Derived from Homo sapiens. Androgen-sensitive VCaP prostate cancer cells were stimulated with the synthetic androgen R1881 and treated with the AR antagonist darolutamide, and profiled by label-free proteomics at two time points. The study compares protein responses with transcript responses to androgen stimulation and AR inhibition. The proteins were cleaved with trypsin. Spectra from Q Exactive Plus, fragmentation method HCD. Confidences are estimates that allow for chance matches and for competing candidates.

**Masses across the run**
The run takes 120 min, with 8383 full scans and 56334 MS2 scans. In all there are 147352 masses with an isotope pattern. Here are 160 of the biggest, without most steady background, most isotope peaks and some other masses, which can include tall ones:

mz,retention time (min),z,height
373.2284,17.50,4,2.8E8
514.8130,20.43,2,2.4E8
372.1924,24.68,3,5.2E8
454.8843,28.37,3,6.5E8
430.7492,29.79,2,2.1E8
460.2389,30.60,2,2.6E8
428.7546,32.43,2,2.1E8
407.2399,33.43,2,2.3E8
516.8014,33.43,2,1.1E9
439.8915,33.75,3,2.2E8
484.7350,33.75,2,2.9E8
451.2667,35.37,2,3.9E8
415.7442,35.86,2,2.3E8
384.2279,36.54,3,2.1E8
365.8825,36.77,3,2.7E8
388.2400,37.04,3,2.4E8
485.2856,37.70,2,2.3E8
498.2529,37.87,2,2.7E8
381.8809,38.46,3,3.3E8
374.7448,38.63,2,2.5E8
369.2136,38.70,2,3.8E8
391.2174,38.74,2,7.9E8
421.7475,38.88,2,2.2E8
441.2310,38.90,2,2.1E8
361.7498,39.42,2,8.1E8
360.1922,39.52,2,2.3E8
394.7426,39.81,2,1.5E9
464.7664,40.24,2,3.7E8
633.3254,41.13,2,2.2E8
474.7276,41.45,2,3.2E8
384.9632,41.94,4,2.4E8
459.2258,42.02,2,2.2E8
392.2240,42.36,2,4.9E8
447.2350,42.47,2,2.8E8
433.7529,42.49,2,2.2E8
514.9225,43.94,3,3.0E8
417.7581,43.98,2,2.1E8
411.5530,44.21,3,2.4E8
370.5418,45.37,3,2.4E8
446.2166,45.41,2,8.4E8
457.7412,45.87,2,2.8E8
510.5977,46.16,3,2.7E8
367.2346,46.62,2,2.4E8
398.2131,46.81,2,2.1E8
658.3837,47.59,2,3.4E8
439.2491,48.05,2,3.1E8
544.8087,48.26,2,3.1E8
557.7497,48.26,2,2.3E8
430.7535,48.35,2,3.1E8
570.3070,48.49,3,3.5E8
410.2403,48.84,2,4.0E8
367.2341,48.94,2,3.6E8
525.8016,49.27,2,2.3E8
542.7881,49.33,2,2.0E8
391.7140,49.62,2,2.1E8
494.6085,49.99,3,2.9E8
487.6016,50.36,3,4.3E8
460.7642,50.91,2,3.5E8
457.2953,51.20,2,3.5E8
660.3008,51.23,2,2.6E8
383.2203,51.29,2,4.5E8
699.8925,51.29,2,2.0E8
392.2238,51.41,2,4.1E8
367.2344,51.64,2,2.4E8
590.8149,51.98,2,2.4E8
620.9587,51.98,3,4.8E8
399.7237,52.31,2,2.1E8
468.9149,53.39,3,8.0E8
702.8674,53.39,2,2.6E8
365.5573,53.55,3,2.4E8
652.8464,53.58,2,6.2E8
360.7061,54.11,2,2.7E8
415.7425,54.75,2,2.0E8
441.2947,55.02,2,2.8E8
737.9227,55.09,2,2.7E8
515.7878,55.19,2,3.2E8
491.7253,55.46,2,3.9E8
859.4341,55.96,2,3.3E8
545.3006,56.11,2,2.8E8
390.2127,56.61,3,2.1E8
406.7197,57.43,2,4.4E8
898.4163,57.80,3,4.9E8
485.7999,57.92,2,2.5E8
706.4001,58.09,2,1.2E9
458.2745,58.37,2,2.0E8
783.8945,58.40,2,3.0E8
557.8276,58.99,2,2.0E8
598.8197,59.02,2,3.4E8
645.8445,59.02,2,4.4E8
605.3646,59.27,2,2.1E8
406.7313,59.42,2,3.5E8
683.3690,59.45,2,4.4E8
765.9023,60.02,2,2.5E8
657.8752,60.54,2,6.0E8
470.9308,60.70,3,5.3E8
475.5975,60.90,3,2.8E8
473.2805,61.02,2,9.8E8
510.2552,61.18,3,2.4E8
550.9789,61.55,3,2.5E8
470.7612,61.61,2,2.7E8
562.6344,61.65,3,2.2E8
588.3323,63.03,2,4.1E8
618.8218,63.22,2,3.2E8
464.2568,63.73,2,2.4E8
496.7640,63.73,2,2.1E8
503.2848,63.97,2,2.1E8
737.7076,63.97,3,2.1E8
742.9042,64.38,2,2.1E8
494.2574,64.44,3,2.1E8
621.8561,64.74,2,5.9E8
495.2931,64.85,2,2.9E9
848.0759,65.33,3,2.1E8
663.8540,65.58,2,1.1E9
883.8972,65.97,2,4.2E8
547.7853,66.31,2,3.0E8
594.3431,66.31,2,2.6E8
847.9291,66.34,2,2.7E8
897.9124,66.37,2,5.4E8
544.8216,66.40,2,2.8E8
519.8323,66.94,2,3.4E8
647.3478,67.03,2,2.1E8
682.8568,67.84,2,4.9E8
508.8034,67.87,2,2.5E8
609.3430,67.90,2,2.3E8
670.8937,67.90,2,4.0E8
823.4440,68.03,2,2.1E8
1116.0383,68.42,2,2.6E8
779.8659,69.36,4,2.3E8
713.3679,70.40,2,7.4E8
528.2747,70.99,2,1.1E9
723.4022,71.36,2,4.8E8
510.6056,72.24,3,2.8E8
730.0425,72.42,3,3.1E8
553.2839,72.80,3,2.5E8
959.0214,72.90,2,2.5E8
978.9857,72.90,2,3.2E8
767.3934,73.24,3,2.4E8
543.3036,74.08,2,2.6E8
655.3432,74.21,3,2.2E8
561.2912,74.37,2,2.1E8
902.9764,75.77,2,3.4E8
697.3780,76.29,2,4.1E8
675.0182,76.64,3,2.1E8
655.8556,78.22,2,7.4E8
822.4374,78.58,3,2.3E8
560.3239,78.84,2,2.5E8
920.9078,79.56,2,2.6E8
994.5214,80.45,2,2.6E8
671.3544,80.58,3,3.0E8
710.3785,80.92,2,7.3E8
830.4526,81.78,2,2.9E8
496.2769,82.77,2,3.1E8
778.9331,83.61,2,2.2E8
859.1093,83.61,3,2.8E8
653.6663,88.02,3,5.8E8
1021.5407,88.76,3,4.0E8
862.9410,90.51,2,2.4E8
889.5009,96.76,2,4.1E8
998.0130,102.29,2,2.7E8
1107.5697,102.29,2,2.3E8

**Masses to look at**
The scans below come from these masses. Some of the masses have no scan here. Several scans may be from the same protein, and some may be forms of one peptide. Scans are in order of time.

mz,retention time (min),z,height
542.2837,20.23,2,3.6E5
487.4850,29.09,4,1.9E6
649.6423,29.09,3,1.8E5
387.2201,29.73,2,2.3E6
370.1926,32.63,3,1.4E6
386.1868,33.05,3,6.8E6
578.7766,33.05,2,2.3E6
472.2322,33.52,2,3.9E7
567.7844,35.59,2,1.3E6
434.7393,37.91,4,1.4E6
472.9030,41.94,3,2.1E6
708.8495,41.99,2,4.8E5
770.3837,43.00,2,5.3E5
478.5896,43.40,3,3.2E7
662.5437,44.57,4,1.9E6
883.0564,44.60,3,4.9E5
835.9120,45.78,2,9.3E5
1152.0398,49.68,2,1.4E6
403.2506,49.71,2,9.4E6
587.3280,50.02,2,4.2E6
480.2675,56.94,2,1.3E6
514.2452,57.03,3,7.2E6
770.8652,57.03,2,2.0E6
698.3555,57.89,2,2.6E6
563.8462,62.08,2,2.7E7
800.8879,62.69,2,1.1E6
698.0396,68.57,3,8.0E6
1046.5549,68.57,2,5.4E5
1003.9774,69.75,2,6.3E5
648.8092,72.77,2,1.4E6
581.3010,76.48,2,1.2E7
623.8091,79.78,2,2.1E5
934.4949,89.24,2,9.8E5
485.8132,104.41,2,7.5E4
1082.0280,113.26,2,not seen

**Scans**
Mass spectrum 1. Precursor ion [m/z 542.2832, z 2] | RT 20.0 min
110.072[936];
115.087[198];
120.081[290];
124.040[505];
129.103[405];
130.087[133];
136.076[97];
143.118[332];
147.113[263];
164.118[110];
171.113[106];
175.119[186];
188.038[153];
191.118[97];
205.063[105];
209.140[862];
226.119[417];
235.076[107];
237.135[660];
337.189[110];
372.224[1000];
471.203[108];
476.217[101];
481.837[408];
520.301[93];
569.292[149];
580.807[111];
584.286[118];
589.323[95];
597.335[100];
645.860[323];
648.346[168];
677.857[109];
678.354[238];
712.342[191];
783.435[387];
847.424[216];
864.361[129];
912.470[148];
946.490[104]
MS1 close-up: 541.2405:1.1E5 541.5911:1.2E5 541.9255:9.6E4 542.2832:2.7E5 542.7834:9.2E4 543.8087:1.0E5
Ranked matches:
  HVSM[Oxidation]LQPQK (secure, 99%)
Source protein: Ubiquitin carboxyl-terminal hydrolase 4 (USP4, Q13107)
Fragment assignments: 110.07 Imm-H, 129.10 y1-H2O+, 130.09 y1-NH3+, 147.11 y1+, 209.14 a2+, 226.12 internal QP, 235.08 internal SM[Oxidation], 237.14 b2+, 372.22 y3+, 471.20 b4+, 476.22 internal SM[Oxidation]LQ, 584.29 b5+, 648.35 b6-CH4SO+, 712.34 b6+, 783.44 y7-CH4SO+

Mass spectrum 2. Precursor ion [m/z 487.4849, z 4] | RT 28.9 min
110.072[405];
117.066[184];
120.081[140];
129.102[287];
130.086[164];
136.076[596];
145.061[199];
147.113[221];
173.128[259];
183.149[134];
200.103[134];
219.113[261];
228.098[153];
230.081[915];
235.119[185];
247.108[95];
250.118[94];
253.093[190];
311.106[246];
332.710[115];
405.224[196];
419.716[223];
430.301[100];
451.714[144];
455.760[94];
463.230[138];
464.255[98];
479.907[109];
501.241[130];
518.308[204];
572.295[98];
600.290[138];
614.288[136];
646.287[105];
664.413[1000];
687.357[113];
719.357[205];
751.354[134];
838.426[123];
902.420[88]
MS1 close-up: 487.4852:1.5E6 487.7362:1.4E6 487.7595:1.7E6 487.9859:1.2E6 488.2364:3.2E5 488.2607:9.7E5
Ranked matches:
  SGTSIPLHDHPGM[Oxidation]HGM[Oxidation]LK (probable, 90%)
Source protein: 2-aminoethanethiol dioxygenase (ADO, Q96SZ5)
Fragment assignments: 110.07 Imm-H, 117.07 a2+, 129.10 y1-H2O+, 130.09 y1-NH3+, 145.06 b2+, 147.11 y1+, 228.10 b3-H2O+, 250.12 y6+++, 419.72 y8-CH4SO++, 451.71 y8++, 463.23 internal PLHD, 464.26 y4+, 501.24 y13+++, 600.29 b12++, 614.29 y11-CH4SO++, 646.29 y11++, 719.36 y13-CH4SO++, 751.35 y13++, 838.43 y8-CH4SO+, 902.42 y8+

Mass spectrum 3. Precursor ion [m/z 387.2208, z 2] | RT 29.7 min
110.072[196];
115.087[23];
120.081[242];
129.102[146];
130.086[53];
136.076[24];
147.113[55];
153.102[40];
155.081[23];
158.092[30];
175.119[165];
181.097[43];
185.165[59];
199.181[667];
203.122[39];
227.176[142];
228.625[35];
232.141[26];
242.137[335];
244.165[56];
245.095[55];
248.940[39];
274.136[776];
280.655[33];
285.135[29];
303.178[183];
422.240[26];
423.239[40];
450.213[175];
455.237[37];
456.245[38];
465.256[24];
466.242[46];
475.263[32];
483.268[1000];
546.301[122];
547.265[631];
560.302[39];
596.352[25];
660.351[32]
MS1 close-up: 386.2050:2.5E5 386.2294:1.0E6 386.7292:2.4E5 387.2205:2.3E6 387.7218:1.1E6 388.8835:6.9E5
Ranked matches:
  ILPM[Oxidation]AGR (secure, 99%)
Source protein: RNA polymerase-associated protein LEO1 (LEO1, Q8WVC0)
Fragment assignments: 158.09 y1-NH3+, 175.12 y1+, 199.18 a2+, 227.18 b2+, 232.14 y2+, 242.14 y5-CH4SO++, 245.10 internal PM[Oxidation], 274.14 y5++, 303.18 y3+, 450.21 y4+, 483.27 y5-CH4SO+, 547.27 y5+, 596.35 y6-CH4SO+, 660.35 y6+

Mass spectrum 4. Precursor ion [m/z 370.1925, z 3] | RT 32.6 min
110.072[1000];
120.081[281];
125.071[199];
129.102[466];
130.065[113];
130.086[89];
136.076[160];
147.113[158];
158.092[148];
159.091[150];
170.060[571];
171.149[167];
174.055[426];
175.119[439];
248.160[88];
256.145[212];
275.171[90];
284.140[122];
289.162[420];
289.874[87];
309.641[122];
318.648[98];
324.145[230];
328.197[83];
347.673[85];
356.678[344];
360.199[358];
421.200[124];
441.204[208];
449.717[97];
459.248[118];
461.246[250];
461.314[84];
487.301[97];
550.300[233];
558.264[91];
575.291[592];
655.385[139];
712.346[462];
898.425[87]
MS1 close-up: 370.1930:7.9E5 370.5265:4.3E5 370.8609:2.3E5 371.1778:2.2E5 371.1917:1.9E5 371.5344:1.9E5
Ranked matches:
  LPWHNTAGGR (secure, 99%)
Source protein: Protein TANC1 (TANC1, Q9C0D5)
Fragment assignments: 110.07 Imm-H, 158.09 y1-NH3+, 159.09 Imm-W, 175.12 y1+, 256.15 internal PW-CO, 284.14 internal PW, 289.16 y3+, 324.15 internal WH, 347.67 y7-H2O++, 356.68 y7++, 360.20 y4+, 421.20 internal PWH, 441.20 y8-NH3++, 449.72 y8++, 461.25 y5+, 558.26 y6-NH3+, 575.29 y6+, 712.35 y7+, 898.43 y8+

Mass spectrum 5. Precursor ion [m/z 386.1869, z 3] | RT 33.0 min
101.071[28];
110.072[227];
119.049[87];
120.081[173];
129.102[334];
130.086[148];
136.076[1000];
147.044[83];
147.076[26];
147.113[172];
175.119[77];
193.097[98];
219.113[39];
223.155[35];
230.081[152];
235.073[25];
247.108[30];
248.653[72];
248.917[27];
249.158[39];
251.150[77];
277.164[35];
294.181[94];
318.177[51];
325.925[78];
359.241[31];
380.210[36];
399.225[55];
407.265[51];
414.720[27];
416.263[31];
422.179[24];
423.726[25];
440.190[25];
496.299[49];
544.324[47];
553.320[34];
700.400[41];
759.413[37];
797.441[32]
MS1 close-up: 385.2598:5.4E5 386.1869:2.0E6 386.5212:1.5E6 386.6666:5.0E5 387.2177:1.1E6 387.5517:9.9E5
Ranked matches:
  YM[Oxidation]SSQHLFK (secure, 99%)
Source protein: Brefeldin A-inhibited guanine nucleotide-exchange protein 2 (ARFGEF2, Q9Y6D5)
Fragment assignments: 101.07 Imm-Q, 110.07 Imm-H, 120.08 Imm-F, 129.10 y1-H2O+, 130.09 y1-NH3+, 136.08 Imm-Y, 147.11 y1+, 223.16 internal HL-CO, 235.07 internal M[Oxidation]S, 247.11 b2-CH4SO+, 251.15 internal HL, 294.18 y2+, 380.21 y6++, 407.27 y3+, 414.72 y7-H2O++, 423.73 y7++, 440.19 internal SSQH, 544.32 y4+, 759.41 y6+

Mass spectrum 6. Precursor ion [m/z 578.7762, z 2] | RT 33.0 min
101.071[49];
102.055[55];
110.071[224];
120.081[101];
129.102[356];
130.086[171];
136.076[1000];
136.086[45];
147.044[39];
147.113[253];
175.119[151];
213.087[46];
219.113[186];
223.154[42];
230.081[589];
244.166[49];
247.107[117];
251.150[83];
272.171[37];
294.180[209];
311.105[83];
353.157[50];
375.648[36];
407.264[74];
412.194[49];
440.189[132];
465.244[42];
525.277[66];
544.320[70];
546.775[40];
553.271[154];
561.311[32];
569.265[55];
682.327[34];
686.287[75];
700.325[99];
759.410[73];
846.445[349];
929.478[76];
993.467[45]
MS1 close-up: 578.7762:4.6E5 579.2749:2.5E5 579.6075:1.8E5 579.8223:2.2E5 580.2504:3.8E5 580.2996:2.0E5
The same neutral mass as scan 5, at another charge and at about the same time. Shared peaks include scan 5's y1+, y2+, y3+, y4+ and y6+.
Ranked matches:
  YM[Oxidation]SSQHLFK (secure, 99%)
Source protein: Brefeldin A-inhibited guanine nucleotide-exchange protein 2 (ARFGEF2, Q9Y6D5)
Fragment assignments: 101.07 Imm-Q, 110.07 Imm-H, 120.08 Imm-F, 129.10 y1-H2O+, 130.09 y1-NH3+, 136.08 Imm-Y, 147.11 y1+, 223.15 internal HL-CO, 247.11 b2-CH4SO+, 251.15 internal HL, 294.18 y2+, 311.11 b2+, 353.16 internal SQH, 375.65 b6++, 407.26 y3+, 440.19 internal SSQH, 544.32 y4+, 546.78 parent-CH4SO++, 686.29 b6-CH4SO+, 759.41 y6+, 846.45 y7+, 929.48 y8-CH4SO+, 993.47 y8+

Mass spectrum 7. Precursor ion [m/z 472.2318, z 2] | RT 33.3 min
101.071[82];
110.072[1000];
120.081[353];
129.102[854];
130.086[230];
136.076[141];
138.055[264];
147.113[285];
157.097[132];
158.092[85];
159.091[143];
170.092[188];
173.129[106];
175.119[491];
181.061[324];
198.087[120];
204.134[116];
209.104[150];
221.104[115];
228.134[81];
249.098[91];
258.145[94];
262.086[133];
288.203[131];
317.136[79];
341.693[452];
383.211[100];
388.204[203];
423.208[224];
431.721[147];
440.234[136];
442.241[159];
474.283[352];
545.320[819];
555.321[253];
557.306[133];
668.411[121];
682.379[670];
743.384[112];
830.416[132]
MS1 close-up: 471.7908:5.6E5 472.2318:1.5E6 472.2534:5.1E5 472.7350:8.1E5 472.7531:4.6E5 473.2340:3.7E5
Ranked matches:
  NM[Oxidation]HAWLR (secure, 99%)
Source protein: Cyclin-G-associated kinase (GAK, O14976)
Fragment assignments: 110.07 Imm-H, 158.09 y1-NH3+, 159.09 Imm-W, 175.12 y1+, 198.09 b2-CH4SO+, 209.10 internal HA, 262.09 b2+, 288.20 y2+, 341.69 y5++, 440.23 parent-CH4SO++, 474.28 y3+, 545.32 y4+, 682.38 y5+

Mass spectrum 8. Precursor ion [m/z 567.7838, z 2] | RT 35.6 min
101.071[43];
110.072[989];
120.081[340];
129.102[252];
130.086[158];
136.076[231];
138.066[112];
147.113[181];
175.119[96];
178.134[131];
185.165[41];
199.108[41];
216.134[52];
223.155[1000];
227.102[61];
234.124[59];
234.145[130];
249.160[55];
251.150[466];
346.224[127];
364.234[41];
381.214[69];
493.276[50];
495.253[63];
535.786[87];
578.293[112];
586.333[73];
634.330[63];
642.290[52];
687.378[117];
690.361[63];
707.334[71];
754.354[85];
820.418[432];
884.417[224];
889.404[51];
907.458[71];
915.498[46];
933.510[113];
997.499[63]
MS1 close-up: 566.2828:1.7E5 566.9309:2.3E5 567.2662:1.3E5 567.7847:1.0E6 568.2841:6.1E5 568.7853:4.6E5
Ranked matches:
  HILEM[Oxidation]NFSK (secure, 99%)
Source protein: Protein Wiz (WIZ, O95785)
Fragment assignments: 110.07 Imm-H, 120.08 Imm-F, 129.10 y1-H2O+, 130.09 y1-NH3+, 147.11 y1+, 216.13 y2-H2O+, 223.16 a2+, 234.15 y2+, 251.15 b2+, 346.22 b3-H2O+, 364.23 b3+, 381.21 y3+, 493.28 b4+, 495.25 y4+, 535.79 parent-CH4SO++, 578.29 y5-CH4SO+, 642.29 y5+, 690.36 b6-CH4SO+, 707.33 y6-CH4SO+, 754.35 b6+, 820.42 y7-CH4SO+, 884.42 y7+, 933.51 y8-CH4SO+, 997.50 y8+

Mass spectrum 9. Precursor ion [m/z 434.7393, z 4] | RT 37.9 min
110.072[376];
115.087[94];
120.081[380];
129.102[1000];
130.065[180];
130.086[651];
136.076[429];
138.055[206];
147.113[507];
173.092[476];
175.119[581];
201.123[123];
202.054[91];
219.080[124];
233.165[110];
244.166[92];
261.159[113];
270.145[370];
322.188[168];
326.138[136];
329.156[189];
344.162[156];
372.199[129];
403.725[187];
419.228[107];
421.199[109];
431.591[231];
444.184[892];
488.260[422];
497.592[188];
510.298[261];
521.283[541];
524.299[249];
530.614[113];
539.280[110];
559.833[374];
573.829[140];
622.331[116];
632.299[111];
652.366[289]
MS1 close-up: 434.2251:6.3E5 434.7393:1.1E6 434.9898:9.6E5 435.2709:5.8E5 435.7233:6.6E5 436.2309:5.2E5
Ranked matches:
  RGDDSRPGPWRPLVK (probable, 85%)
  anything else (outside chance, 15%)
Source protein: Eukaryotic translation initiation factor 3 subunit A (EIF3A, Q14152)
Fragment assignments: 129.10 y1-H2O+, 130.09 y1-NH3+, 147.11 y1+, 329.16 b3+, 344.16 b6++, 421.20 b8++, 431.59 y11+++, 444.18 b4+, 497.59 b13+++, 530.61 b14+++, 632.30 b11-NH3++

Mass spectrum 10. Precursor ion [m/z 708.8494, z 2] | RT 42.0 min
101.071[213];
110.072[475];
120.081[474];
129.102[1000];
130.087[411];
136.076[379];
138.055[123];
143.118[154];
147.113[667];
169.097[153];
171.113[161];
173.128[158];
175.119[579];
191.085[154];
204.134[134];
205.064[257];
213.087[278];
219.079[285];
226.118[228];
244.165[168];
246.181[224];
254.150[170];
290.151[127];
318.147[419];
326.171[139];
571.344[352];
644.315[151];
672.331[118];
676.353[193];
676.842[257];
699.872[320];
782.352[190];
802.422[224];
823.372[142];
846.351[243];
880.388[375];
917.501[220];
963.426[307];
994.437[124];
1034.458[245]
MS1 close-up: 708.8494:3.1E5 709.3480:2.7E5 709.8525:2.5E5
Ranked matches:
  M[Oxidation]ASGHAFQPDLVK (probable, 90%)
Source protein: Acetoacetyl-CoA synthetase (AACS, Q86V21)
Fragment assignments: 101.07 Imm-Q, 110.07 Imm-H, 120.08 Imm-F, 129.10 y1-H2O+, 130.09 y1-NH3+, 147.11 y1+, 191.09 a2+, 219.08 b2+, 246.18 y2+, 326.17 internal PDL, 571.34 y5+, 782.35 b8-CH4SO+, 846.35 b8+, 917.50 y8+, 994.44 b10-CH4SO+

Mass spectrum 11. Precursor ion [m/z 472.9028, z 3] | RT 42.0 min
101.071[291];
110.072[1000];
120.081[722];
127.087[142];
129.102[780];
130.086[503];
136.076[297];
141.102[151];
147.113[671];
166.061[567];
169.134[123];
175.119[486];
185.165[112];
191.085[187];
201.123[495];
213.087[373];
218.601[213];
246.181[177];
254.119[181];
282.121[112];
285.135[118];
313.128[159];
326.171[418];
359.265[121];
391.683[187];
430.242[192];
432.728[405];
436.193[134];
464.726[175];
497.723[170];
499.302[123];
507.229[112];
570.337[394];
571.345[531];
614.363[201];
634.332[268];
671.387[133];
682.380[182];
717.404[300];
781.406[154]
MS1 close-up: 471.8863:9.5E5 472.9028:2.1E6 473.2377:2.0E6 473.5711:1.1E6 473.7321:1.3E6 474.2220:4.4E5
Same neutral mass as scan 10, at another charge and at about the same time. Recurring here: scan 10's y1+, y2+ and y5+.
Ranked matches:
  M[Oxidation]ASGHAFQPDLVK (probable, 90%)
Source protein: Acetoacetyl-CoA synthetase (AACS, Q86V21)
Fragment assignments: 101.07 Imm-Q, 110.07 Imm-H, 120.08 Imm-F, 129.10 y1-H2O+, 130.09 y1-NH3+, 147.11 y1+, 191.09 a2+, 246.18 y2+, 282.12 internal SGH, 326.17 internal PDL, 359.27 y3+, 436.19 b5-CH4SO+, 507.23 b6-CH4SO+, 571.35 y5+, 682.38 y6-NH3+

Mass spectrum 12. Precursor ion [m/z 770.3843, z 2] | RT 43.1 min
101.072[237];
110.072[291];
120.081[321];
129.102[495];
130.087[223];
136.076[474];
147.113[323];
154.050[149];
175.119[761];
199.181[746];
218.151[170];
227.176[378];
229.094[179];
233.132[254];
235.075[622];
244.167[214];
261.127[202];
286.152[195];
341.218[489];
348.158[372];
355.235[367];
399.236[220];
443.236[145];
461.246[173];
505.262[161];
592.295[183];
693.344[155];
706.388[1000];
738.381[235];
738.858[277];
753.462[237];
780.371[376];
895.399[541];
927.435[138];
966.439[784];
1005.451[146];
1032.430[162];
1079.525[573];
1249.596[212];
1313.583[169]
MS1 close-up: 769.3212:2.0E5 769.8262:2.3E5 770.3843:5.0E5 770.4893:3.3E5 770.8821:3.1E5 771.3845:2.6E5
Ranked matches:
  ILSM[Oxidation]LADSTSTQEK (secure, 99%)
Source protein: Zinc finger protein 318 (ZNF318, Q5VUA4)
Fragment assignments: 101.07 Imm-Q, 129.10 y1-H2O+, 130.09 y1-NH3+, 147.11 y1+, 199.18 a2+, 227.18 b2+, 348.16 internal LSM[Oxidation], 443.24 b4-H2O+, 461.25 b4+, 505.26 y4+, 592.30 y5+, 693.34 y6+, 738.38 parent-CH4SO++, 780.37 y7+, 895.40 y8+, 966.44 y9+, 1079.53 y10+, 1249.60 y12-CH4SO+, 1313.58 y12+

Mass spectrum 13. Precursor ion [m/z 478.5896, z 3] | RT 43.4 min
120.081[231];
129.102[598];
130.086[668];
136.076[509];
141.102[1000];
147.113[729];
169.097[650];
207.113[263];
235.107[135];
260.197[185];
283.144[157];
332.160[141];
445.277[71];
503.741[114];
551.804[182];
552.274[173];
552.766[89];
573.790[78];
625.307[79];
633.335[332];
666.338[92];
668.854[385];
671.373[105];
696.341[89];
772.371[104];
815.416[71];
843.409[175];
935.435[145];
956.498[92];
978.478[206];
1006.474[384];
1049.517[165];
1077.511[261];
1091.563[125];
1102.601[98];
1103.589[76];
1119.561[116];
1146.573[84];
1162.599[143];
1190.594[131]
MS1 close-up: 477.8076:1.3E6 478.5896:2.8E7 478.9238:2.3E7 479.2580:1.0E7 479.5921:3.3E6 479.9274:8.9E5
Ranked matches:
  PAYFQRPENALK (secure, 99%)
Source protein: Eukaryotic translation initiation factor 3 subunit A (EIF3A, Q14152)
Fragment assignments: 120.08 Imm-F, 129.10 y1-H2O+, 130.09 y1-NH3+, 136.08 Imm-Y, 141.10 a2+, 147.11 y1+, 169.10 b2+, 207.11 internal AY-CO, 235.11 internal AY, 260.20 y2+, 332.16 b3+, 445.28 y4+, 551.80 y9++, 633.34 y10++, 668.85 y11++, 671.37 y6+, 843.41 b7-NH3+, 1102.60 y9+

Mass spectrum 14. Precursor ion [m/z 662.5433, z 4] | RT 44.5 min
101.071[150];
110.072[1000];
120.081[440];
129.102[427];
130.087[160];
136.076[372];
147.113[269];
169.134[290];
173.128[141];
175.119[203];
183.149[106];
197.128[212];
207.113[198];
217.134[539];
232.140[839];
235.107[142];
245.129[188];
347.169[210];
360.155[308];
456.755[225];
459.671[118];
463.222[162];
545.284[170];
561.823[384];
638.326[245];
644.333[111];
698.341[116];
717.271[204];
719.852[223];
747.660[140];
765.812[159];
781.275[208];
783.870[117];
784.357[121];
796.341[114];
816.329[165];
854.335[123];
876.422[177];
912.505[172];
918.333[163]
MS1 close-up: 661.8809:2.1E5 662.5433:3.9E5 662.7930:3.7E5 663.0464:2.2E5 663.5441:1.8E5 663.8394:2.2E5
Ranked matches:
  VPFDAATLHTSTAM[Oxidation]AAQHGM[Oxidation]DDDGR (probable, 90%)
Source protein: Gelsolin (GSN, Q3SX14, Bos taurus), a common contaminant
Fragment assignments: 101.07 Imm-Q, 110.07 Imm-H, 120.08 Imm-F, 169.13 a2+, 175.12 y1+, 197.13 b2+, 232.14 y2+, 347.17 y3+, 360.16 internal PFD, 459.67 y8++, 781.28 y7+, 854.34 y8-CH4SO+, 918.33 y8+

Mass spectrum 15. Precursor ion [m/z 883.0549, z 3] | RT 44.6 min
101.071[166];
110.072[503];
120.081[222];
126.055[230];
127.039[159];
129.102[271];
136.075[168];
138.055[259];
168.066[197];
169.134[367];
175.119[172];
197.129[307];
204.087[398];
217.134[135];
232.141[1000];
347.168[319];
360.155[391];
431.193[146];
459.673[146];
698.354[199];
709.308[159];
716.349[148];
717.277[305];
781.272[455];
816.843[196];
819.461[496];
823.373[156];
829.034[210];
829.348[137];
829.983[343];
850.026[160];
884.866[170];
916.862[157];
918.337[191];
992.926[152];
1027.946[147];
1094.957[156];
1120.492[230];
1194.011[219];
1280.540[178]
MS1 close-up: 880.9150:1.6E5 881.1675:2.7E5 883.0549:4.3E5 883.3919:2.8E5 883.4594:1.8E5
The same neutral mass as scan 14, at another charge and at about the same time. The peaks in common include scan 14's b2+, y1+, y2+, y3+, y7+, y8+ and y8++.
Ranked matches:
  VPFDAATLHTSTAM[Oxidation]AAQHGM[Oxidation]DDDGR (probable, 90%)
Source protein: Gelsolin (GSN, Q3SX14, Bos taurus), a common contaminant
Fragment assignments: 101.07 Imm-Q, 110.07 Imm-H, 120.08 Imm-F, 169.13 a2+, 175.12 y1+, 197.13 b2+, 232.14 y2+, 347.17 y3+, 360.16 internal PFD, 431.19 internal PFDA, 459.67 y8++, 717.28 y7-CH4SO+, 781.27 y7+, 884.87 y17-CH4SO++, 916.86 y17++, 918.34 y8+

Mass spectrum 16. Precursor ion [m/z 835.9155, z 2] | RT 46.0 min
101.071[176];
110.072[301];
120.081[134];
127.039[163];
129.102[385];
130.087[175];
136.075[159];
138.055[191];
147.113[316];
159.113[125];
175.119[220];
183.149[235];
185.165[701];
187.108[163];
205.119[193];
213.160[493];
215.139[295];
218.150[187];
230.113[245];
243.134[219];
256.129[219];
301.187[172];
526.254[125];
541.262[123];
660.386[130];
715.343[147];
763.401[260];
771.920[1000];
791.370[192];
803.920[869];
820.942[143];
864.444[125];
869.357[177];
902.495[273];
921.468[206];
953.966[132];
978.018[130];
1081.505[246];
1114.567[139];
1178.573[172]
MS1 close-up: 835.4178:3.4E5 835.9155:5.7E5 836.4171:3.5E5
Ranked matches:
  RLLYNLEM[Oxidation]EQM[Oxidation]AK (probable, 90%)
Source protein: Brefeldin A-inhibited guanine nucleotide-exchange protein 2 (ARFGEF2, Q9Y6D5) (or a close relative)
Fragment assignments: 101.07 Imm-Q, 129.10 y1-H2O+, 130.09 y1-NH3+, 136.08 Imm-Y, 147.11 y1+, 218.15 y2+, 301.19 y3-CH4SO+, 660.39 b5+, 803.92 parent-CH4SO++, 902.50 b7+, 1178.57 b9+

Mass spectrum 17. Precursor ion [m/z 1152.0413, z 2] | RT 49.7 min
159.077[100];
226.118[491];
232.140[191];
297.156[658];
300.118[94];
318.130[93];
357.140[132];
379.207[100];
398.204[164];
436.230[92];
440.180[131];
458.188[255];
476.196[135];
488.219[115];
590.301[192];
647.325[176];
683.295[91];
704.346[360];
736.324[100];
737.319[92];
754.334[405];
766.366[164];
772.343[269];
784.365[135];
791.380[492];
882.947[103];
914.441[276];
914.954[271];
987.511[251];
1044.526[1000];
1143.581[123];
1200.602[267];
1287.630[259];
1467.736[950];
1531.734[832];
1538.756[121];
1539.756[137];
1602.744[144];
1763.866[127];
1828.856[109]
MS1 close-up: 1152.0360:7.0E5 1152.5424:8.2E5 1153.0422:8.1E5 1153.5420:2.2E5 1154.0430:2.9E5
Ranked matches:
  TGSETPQAPM[Oxidation]SGVGPVSGGPGGFGR (secure, 99%)
Source protein: Paraspeckle component 1 (PSPC1, Q8WXF1)
Fragment assignments: 159.08 b2+, 226.12 internal PQ, 232.14 y2+, 297.16 internal PQA, 300.12 internal SET-H2O, 318.13 internal SET, 357.14 b4-H2O+, 379.21 y3+, 398.20 internal TPQA, 436.23 y4+, 458.19 b5-H2O+, 476.20 b5+, 488.22 internal PM[Oxidation]SGV, 590.30 y6+, 647.33 y7+, 683.30 b7-H2O+, 704.35 y8+, 754.33 b8-H2O+, 766.37 y17++, 772.34 b8+, 791.38 y9+, 914.44 y20++, 987.51 y11+, 1044.53 y12+, 1143.58 y13+, 1200.60 y14+, 1287.63 y15+, 1467.74 y17-CH4SO+, 1531.73 y17+, 1538.76 y18-CH4SO+, 1539.76 y18-CH4SO+ M+1, 1602.74 y18+, 1763.87 y20-CH4SO+

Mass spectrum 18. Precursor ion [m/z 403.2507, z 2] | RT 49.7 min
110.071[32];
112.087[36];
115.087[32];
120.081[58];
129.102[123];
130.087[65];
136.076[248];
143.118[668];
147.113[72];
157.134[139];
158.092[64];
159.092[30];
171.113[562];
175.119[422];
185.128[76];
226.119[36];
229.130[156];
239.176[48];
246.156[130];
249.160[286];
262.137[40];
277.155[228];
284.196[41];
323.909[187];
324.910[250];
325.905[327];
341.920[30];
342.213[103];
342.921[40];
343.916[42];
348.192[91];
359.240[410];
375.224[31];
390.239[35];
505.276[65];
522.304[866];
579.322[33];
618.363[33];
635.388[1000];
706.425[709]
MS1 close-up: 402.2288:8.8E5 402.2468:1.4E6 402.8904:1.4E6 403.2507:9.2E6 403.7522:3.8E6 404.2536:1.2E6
Ranked matches:
  VALYIAR (secure, 99%)
Source protein: Acetoacetyl-CoA synthetase (AACS, Q86V21)
Fragment assignments: 112.09 Imm-R-NH3, 136.08 Imm-Y, 143.12 a2+, 157.13 internal AL-CO, 158.09 y1-NH3+, 171.11 b2+, 175.12 y1+, 185.13 internal AL, 229.13 y2-NH3+, 246.16 y2+, 249.16 internal LY-CO, 277.16 internal LY, 284.20 b3+, 342.21 y3-NH3+, 348.19 internal ALY, 359.24 y3+, 390.24 internal LYI, 505.28 y4-NH3+, 522.30 y4+, 618.36 y5-NH3+, 635.39 y5+, 706.43 y6+

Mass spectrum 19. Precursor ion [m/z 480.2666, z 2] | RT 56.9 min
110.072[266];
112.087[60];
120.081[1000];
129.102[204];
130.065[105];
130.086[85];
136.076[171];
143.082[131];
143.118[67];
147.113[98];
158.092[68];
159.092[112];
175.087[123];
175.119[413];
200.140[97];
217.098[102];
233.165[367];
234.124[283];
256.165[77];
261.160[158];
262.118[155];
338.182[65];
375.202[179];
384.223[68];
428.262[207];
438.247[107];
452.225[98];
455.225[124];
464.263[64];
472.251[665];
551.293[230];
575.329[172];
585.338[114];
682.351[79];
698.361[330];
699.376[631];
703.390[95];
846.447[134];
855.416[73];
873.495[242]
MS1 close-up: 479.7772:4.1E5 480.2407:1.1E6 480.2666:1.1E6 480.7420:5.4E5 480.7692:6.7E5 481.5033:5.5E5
Ranked matches:
  LFNIPAER (probable, 90%)
Source protein: Ubiquitin carboxyl-terminal hydrolase 4 (USP4, Q13107)
Fragment assignments: 112.09 Imm-R-NH3, 120.08 Imm-F, 158.09 y1-NH3+, 175.12 y1+, 233.17 a2+, 234.12 internal FN-CO, 261.16 b2+, 262.12 internal FN, 375.20 b3+, 455.23 y4-NH3+, 472.25 y4+, 585.34 b5+, 682.35 y6-NH3+, 699.38 y6+, 846.45 y7+

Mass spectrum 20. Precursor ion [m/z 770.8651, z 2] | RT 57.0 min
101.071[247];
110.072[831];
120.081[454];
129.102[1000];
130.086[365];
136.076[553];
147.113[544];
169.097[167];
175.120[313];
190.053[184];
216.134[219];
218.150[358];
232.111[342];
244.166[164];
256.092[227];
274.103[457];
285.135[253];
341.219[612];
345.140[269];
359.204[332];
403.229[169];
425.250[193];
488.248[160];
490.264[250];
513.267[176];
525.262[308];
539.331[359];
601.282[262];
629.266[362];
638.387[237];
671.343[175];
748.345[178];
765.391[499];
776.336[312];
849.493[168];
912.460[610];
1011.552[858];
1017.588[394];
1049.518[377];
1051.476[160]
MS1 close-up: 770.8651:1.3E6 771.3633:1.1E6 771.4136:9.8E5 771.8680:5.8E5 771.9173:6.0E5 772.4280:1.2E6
Ranked matches:
  ASDAFHFFQSGQAK (secure, 99%)
Source protein: Clustered mitochondria protein homolog (CLUH, O75153)
Fragment assignments: 101.07 Imm-Q, 110.07 Imm-H, 120.08 Imm-F, 129.10 y1-H2O+, 130.09 y1-NH3+, 147.11 y1+, 218.15 y2+, 256.09 b3-H2O+, 274.10 b3+, 285.14 internal FH, 345.14 b4+, 403.23 y4+, 490.26 y5+, 525.26 y9++, 629.27 b6+, 748.35 a7+, 765.39 y7+, 776.34 b7+, 912.46 y8+, 1049.52 y9+

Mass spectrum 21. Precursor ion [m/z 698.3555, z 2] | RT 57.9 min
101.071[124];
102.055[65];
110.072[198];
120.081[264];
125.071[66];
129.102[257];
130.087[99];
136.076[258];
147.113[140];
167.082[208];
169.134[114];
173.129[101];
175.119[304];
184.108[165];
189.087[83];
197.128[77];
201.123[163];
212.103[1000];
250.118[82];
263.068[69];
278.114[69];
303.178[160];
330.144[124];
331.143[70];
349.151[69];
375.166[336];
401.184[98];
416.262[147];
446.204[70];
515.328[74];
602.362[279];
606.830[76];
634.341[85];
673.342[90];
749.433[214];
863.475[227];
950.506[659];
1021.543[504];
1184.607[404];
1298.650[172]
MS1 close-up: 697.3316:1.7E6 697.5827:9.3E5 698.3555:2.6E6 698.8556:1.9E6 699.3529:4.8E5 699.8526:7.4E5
Ranked matches:
  PNYASNFSVIGAR (secure, 99%)
Source protein: Cyclin-G-associated kinase (GAK, O14976)
Fragment assignments: 120.08 Imm-F, 136.08 Imm-Y, 175.12 y1+, 184.11 a2+, 212.10 b2+, 250.12 internal NY-CO, 278.11 internal NY, 303.18 y3+, 349.15 internal NYA, 375.17 b3+, 416.26 y4+, 446.20 b4+, 515.33 y5+, 602.36 y6+, 749.43 y7+, 863.48 y8+, 950.51 y9+, 1021.54 y10+, 1184.61 y11+, 1298.65 y12+

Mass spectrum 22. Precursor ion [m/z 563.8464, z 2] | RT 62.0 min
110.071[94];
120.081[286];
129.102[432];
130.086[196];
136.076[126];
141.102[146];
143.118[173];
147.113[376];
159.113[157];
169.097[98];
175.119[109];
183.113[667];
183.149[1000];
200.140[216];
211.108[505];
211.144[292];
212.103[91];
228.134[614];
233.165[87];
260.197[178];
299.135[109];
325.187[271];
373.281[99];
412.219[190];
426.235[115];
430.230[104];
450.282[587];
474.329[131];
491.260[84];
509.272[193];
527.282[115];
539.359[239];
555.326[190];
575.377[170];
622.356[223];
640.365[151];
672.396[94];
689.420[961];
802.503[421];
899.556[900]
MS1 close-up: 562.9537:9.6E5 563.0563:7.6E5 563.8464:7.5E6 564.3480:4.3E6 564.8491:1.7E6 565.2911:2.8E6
Ranked matches:
  LNPINTTLLK (secure, 99%)
Source protein: Protein NDRG3 (NDRG3, Q9UGV2)
Fragment assignments: 129.10 y1-H2O+, 130.09 y1-NH3+, 147.11 y1+, 183.15 internal PI-CO, 200.14 a2+, 211.11 b2-NH3+, 211.14 internal PI, 212.10 internal NP, 228.13 b2+, 260.20 y2+, 325.19 b3+, 373.28 y3+, 426.24 internal PINT, 430.23 internal INTT, 450.28 y8++, 474.33 y4+, 527.28 internal PINTT, 575.38 y5+, 640.37 internal PINTTL, 672.40 y6-NH3+, 689.42 y6+, 802.50 y7+, 899.56 y8+

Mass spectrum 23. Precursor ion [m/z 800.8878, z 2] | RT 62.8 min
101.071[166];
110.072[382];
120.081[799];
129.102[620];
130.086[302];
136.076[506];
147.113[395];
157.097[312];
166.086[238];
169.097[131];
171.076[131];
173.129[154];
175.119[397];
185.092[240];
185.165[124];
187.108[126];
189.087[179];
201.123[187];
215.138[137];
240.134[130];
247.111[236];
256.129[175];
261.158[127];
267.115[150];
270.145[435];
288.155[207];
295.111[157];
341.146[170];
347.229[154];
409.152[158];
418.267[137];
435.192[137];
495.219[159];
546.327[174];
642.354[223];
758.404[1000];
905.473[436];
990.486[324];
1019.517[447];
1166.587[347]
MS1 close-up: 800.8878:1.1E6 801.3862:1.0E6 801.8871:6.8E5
Ranked matches:
  TSVM[Oxidation]FNFPDQATVK (secure, 99%)
Source protein: Neurobeachin (NBEA, Q8NFP9)
Fragment assignments: 101.07 Imm-Q, 120.08 Imm-F, 129.10 y1-H2O+, 130.09 y1-NH3+, 147.11 y1+, 169.10 internal SV-H2O, 171.08 b2-H2O+, 173.13 internal TV-CO, 187.11 internal SV, 189.09 b2+, 201.12 internal TV, 247.11 internal VM[Oxidation], 267.12 internal M[Oxidation]F-CO, 270.15 b3-H2O+, 288.16 b3+, 295.11 internal M[Oxidation]F, 341.15 internal PDQ, 347.23 y3+, 409.15 internal M[Oxidation]FN, 418.27 y4+, 435.19 b4+, 546.33 y5+, 758.40 y7+, 905.47 y8+, 1019.52 y9+, 1166.59 y10+

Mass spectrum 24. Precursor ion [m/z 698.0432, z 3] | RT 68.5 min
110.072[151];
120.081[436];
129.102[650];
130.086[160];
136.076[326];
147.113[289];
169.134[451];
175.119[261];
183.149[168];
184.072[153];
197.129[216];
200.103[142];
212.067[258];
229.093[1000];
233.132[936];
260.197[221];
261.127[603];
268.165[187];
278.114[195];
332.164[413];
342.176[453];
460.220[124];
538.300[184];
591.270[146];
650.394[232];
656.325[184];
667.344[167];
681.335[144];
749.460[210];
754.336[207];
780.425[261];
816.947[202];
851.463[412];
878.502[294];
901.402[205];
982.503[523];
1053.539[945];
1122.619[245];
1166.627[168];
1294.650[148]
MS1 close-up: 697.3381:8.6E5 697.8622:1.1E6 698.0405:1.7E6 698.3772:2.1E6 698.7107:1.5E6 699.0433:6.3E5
Ranked matches:
  M[Oxidation]LAQPLKDSDVEVYNIIK (probable, 90%)
Source protein: Serine hydroxymethyltransferase, cytosolic (SHMT1, P34896)
Fragment assignments: 129.10 y1-H2O+, 130.09 y1-NH3+, 136.08 Imm-Y, 147.11 y1+, 197.13 b2-CH4SO+, 233.13 a2+, 260.20 y2+, 261.13 b2+, 268.17 b3-CH4SO+, 332.16 b3+, 460.22 b4+, 650.39 y5+, 656.33 internal PLKDSD, 749.46 y6+, 816.95 y14++, 878.50 y7+, 982.50 b9-H2O+, 1294.65 y11+

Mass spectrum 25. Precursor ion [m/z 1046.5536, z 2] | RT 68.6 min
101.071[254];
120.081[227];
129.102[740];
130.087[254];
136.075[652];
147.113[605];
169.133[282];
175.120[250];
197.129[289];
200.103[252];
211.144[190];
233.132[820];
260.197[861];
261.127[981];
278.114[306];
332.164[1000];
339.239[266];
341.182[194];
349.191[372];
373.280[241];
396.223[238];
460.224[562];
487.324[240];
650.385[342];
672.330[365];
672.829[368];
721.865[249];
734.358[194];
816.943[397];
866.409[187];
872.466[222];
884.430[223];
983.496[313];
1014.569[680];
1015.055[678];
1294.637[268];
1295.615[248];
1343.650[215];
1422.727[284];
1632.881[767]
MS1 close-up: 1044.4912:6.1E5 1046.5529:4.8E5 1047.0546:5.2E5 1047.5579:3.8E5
The same neutral mass as scan 24, in a different charge state and at about the same time. Recurring here: that scan's b2+, b3+, b4+, y1+, y2+, y5+ and y14++.
Ranked matches:
  M[Oxidation]LAQPLKDSDVEVYNIIK (secure, 99%)
Source protein: Serine hydroxymethyltransferase, cytosolic (SHMT1, P34896)
Fragment assignments: 101.07 Imm-Q, 129.10 y1-H2O+, 130.09 y1-NH3+, 136.08 Imm-Y, 147.11 y1+, 197.13 b2-CH4SO+, 200.10 internal AQ, 211.14 internal PL, 233.13 a2+, 260.20 y2+, 261.13 b2+, 278.11 internal YN, 332.16 b3+, 339.24 internal PLK, 373.28 y3+, 396.22 b4-CH4SO+, 460.22 b4+, 487.32 y4+, 650.39 y5+, 672.33 b12++, 672.83 b12++ M+1, 721.87 b13++, 816.94 y14++, 872.47 y15-NH3++, 983.50 b9-NH3+, 1343.65 b12+, 1632.88 y14+

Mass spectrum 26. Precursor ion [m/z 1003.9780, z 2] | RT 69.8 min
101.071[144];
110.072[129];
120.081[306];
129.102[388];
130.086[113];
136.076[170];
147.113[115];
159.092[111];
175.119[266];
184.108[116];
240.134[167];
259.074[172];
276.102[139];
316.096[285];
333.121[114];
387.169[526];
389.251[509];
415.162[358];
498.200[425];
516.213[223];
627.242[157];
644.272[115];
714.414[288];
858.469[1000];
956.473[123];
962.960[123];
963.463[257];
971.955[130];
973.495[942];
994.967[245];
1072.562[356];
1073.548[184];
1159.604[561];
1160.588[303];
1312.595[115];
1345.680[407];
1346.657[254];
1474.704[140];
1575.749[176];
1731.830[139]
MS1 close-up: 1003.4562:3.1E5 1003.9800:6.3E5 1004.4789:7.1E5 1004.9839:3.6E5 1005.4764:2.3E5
Ranked matches:
  QM[Oxidation]GVTEWSVN[Deamidated]GSPIDTLR (secure, 99%)
Source protein: Protein Wiz (WIZ, O95785)
Fragment assignments: 101.07 a1+, 159.09 Imm-W, 175.12 y1+, 259.07 b2-NH3+, 276.10 b2+, 316.10 b3-NH3+, 333.12 b3+, 389.25 y3+, 415.16 b4-NH3+, 516.21 b5-NH3+, 644.27 b6-H2O+, 714.41 y6+, 858.47 y8+, 956.47 y9-NH3+, 973.50 y9+, 994.97 parent-H2O++, 1072.56 y10+, 1159.60 y11+, 1345.68 y12+, 1474.70 y13+, 1575.75 y14+

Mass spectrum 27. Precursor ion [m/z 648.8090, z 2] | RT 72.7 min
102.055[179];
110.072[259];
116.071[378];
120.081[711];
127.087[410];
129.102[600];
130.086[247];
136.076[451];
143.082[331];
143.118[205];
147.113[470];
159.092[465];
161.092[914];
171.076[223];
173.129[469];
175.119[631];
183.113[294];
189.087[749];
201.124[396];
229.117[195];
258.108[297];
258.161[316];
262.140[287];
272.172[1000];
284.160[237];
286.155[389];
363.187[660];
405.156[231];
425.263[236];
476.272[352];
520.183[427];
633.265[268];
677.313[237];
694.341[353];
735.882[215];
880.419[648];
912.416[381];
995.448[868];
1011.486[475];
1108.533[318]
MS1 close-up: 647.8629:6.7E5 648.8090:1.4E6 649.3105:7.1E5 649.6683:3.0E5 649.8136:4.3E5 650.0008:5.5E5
Ranked matches:
  TSLDWW[Dioxidation]ITDK (probable, 90%)
Source protein: Lysosome membrane protein 2 (SCARB2, Q14108)
Fragment assignments: 129.10 y1-H2O+, 130.09 y1-NH3+, 147.11 y1+, 159.09 Imm-W, 161.09 a2+, 171.08 b2-H2O+, 173.13 internal SL-CO, 183.11 internal SL-H2O, 189.09 b2+, 201.12 internal SL, 229.12 internal LD, 262.14 y2+, 284.16 b3-H2O+, 363.19 y3+, 405.16 internal WW[Dioxidation], 476.27 y4+, 520.18 internal DWW[Dioxidation], 633.27 internal LDWW[Dioxidation], 677.31 y5-NH3+, 694.34 y5+, 880.42 y6+, 995.45 y7+, 1108.53 y8+

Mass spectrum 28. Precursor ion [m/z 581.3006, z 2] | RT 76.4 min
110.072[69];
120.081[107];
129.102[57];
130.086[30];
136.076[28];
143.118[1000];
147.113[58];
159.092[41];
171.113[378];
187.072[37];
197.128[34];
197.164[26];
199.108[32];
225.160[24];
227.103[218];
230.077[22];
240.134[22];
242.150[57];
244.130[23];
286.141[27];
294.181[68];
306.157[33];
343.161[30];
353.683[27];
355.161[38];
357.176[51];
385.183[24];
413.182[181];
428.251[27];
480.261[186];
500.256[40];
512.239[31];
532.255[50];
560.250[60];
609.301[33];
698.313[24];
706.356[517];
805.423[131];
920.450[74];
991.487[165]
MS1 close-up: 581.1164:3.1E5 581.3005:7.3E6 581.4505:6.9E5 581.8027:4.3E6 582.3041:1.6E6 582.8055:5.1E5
Ranked matches:
  GIADVPEWFK (secure, 99%)
Source protein: Acetoacetyl-CoA synthetase (AACS, Q86V21)
Fragment assignments: 120.08 Imm-F, 129.10 y1-H2O+, 130.09 y1-NH3+, 143.12 a2+, 147.11 y1+, 159.09 Imm-W, 171.11 b2+, 187.07 internal AD, 197.13 internal VP, 199.11 internal PE-CO, 227.10 internal PE, 242.15 b3+, 286.14 internal ADV, 294.18 y2+, 353.68 y5++, 357.18 b4+, 413.18 internal PEW, 480.26 y3+, 560.25 internal PEWF, 609.30 y4+, 706.36 y5+, 805.42 y6+, 920.45 y7+, 991.49 y8+

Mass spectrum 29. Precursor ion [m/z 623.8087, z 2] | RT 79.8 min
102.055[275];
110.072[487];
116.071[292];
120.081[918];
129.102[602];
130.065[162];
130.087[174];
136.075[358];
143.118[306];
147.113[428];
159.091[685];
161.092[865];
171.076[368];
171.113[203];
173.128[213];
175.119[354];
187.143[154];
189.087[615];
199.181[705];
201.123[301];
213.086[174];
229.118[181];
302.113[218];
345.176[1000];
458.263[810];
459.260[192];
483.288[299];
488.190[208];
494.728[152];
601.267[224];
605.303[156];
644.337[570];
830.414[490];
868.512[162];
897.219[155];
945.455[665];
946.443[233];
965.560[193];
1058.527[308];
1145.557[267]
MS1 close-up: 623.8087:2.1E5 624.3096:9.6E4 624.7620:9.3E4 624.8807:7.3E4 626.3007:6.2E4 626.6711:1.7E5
Against scan 27, the neutral mass is about 50.00 Da lighter. Recurring here: scan 27's b2+ and y1+. Shifted by that mass: scan 27's y5+ to 644.34, y6+ to 830.41, y7+ to 945.46, y8+ to 1058.53.
Ranked matches:
  TSLDWWITD[Dehydrated]K (favoured, 75%)
  TSLDWWIT[Dehydrated]DK (outside chance, 15%)
The site of the modification is ambiguous.
Source protein: Lysosome membrane protein 2 (SCARB2, Q14108)
Fragment assignments under the best match: 129.10 y1-H2O+, 130.09 y1-NH3+, 147.11 y1+, 159.09 Imm-W, 161.09 a2+, 171.08 b2-H2O+, 173.13 internal SL-CO, 189.09 b2+, 201.12 internal SL, 229.12 internal LD, 302.11 internal DW, 345.18 y3+, 458.26 y4+, 488.19 internal DWW, 644.34 y5+, 830.41 y6+, 945.46 y7+, 1058.53 y8+, 1145.56 y9+

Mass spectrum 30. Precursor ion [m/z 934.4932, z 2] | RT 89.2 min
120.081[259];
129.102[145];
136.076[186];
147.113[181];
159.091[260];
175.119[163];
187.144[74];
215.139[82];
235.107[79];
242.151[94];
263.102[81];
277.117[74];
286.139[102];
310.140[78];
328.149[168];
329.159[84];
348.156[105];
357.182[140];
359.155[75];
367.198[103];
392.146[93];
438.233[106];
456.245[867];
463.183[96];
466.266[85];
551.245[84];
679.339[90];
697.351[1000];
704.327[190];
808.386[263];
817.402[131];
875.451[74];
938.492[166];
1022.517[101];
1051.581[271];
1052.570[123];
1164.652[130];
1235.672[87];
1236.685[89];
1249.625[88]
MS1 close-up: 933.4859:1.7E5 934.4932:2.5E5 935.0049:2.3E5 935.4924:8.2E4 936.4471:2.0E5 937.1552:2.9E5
Ranked matches:
  AGLDFEAILLQPGSPPDK (probable, 90%)
Source protein: Acylamino-acid-releasing enzyme (APEH, P13798)
Fragment assignments: 120.08 Imm-F, 129.10 y1-H2O+, 147.11 y1+, 235.11 internal DF-CO, 242.15 b3+, 263.10 internal DF, 277.12 internal FE, 286.14 internal GLD, 310.14 internal PPD, 348.16 internal FEA, 357.18 b4+, 392.15 internal DFE, 438.23 y4-H2O+, 456.25 y4+, 463.18 internal DFEA, 551.25 internal PGSPPD, 679.34 y7-H2O+, 697.35 y7+, 704.33 b7+, 808.39 y8-NH3+, 817.40 b8+, 938.49 y9+, 1051.58 y10+, 1164.65 y11+

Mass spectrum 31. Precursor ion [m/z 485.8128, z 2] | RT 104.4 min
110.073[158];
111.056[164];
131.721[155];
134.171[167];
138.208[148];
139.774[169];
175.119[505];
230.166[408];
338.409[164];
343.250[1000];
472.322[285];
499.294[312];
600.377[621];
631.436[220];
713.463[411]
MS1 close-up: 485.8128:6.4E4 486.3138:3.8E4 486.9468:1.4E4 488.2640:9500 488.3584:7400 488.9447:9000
Ranked matches:
  KKNQALLR (favoured, 80%)
  anything else (outside chance, 20%)
Source protein: Coiled-coil domain-containing protein 9B (CCDC9B, Q6ZUT6), if the peptide is right
Fragment assignments: 175.12 y1+, 343.25 a3+, 472.32 y4+, 499.29 b4+, 600.38 y5+

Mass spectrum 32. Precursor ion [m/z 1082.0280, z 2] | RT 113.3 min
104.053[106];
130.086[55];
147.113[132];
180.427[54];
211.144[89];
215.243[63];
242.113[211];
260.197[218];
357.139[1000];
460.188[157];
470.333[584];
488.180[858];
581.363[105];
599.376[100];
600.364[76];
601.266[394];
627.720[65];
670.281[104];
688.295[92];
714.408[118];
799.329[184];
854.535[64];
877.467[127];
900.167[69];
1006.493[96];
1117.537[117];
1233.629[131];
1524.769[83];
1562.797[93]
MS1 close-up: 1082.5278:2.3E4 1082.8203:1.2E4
Ranked matches:
  [Formyl]-NVDMLSELVQEYDEPILK (probable, 90%)
Source protein: Nucleosome assembly protein 1-like 4 (NAP1L4, Q99733)
Fragment assignments: 104.05 Imm-M, 130.09 y1-NH3+, 147.11 y1+, 211.14 internal PI, 242.11 b2+, 260.20 y2+, 357.14 b3+, 460.19 a4+, 470.33 y4+, 488.18 b4+, 581.36 y5-H2O+, 599.38 y5+, 601.27 b5+, 670.28 b6-H2O+, 688.30 b6+, 714.41 y6+, 799.33 b7-H2O+, 877.47 y7+, 1117.54 y9-NH3+, 1233.63 y10+, 1562.80 y13+

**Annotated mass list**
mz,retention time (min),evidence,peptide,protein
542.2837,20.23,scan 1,HVSM[Oxidation]LQPQK,USP4
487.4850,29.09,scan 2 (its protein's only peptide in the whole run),SGTSIPLHDHPGM[Oxidation]HGM[Oxidation]LK,ADO (rests on one peptide)
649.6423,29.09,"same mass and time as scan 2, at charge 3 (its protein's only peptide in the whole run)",SGTSIPLHDHPGM[Oxidation]HGM[Oxidation]LK,ADO (rests on one peptide)
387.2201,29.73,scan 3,ILPM[Oxidation]AGR,LEO1
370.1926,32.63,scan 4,LPWHNTAGGR,TANC1
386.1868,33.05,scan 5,YM[Oxidation]SSQHLFK,ARFGEF2
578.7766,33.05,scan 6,YM[Oxidation]SSQHLFK,ARFGEF2
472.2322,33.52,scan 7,NM[Oxidation]HAWLR,GAK
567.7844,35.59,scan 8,HILEM[Oxidation]NFSK,WIZ
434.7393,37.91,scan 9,RGDDSRPGPWRPLVK,EIF3A
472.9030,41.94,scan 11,M[Oxidation]ASGHAFQPDLVK,AACS
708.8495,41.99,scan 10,M[Oxidation]ASGHAFQPDLVK,AACS
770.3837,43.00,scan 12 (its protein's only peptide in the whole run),ILSM[Oxidation]LADSTSTQEK,ZNF318 (rests on one peptide)
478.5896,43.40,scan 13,PAYFQRPENALK,EIF3A
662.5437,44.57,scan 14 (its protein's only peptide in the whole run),VPFDAATLHTSTAM[Oxidation]AAQHGM[Oxidation]DDDGR,"GSN of Bos taurus, a contaminant (rests on one peptide)"
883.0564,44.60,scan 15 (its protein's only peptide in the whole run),VPFDAATLHTSTAM[Oxidation]AAQHGM[Oxidation]DDDGR,"GSN of Bos taurus, a contaminant (rests on one peptide)"
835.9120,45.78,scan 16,RLLYNLEM[Oxidation]EQM[Oxidation]AK,ARFGEF2 (or a close relative)
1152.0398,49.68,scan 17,TGSETPQAPM[Oxidation]SGVGPVSGGPGGFGR,PSPC1
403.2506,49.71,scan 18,VALYIAR,AACS
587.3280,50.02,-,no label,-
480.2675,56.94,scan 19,LFNIPAER,USP4
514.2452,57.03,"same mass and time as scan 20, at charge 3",ASDAFHFFQSGQAK,CLUH
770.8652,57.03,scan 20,ASDAFHFFQSGQAK,CLUH
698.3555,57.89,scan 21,PNYASNFSVIGAR,GAK
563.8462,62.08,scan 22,LNPINTTLLK,NDRG3
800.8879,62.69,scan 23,TSVM[Oxidation]FNFPDQATVK,NBEA
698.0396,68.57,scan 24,M[Oxidation]LAQPLKDSDVEVYNIIK,SHMT1
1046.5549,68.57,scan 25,M[Oxidation]LAQPLKDSDVEVYNIIK,SHMT1
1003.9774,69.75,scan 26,QM[Oxidation]GVTEWSVN[Deamidated]GSPIDTLR,WIZ
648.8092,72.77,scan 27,TSLDWW[Dioxidation]ITDK,SCARB2
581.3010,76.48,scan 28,GIADVPEWFK,AACS
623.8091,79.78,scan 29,TSLDWWITD[Dehydrated]K (site uncertain),SCARB2
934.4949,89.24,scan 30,AGLDFEAILLQPGSPPDK,APEH
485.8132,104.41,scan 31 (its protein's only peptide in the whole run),KKNQALLR (uncertain),"CCDC9B, if the peptide is right (rests on one peptide)"
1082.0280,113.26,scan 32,[Formyl]-NVDMLSELVQEYDEPILK,NAP1L4

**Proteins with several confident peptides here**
- Scans 1 and 19: 2 peptides of Ubiquitin carboxyl-terminal hydrolase 4 (USP4, Q13107). These scans cover residues 172-179 and 762-770 of its 963 residues.
- Scans 5, 6 and 16: 2 peptides of Brefeldin A-inhibited guanine nucleotide-exchange protein 2 (ARFGEF2, Q9Y6D5). These scans cover residues 853-865 and 1605-1613 of its 1785 residues. 1 of the peptides could also come from a close relative.
- Scans 7 and 21: 2 peptides of Cyclin-G-associated kinase (GAK, O14976). These scans cover residues 491-497 and 1147-1159 of its 1311 residues.
- Scans 8 and 26: 2 peptides of Protein Wiz (WIZ, O95785). These scans cover residues 1252-1269 and 1622-1630 of its 1651 residues.
- Scans 9 and 13: 2 peptides of Eukaryotic translation initiation factor 3 subunit A (EIF3A, Q14152). These scans cover residues 2-13 and 1160-1174 of its 1382 residues.
- Scans 10, 11, 18 and 28: 3 peptides of Acetoacetyl-CoA synthetase (AACS, Q86V21). These scans cover residues 86-95, 114-120 and 589-601 of its 672 residues.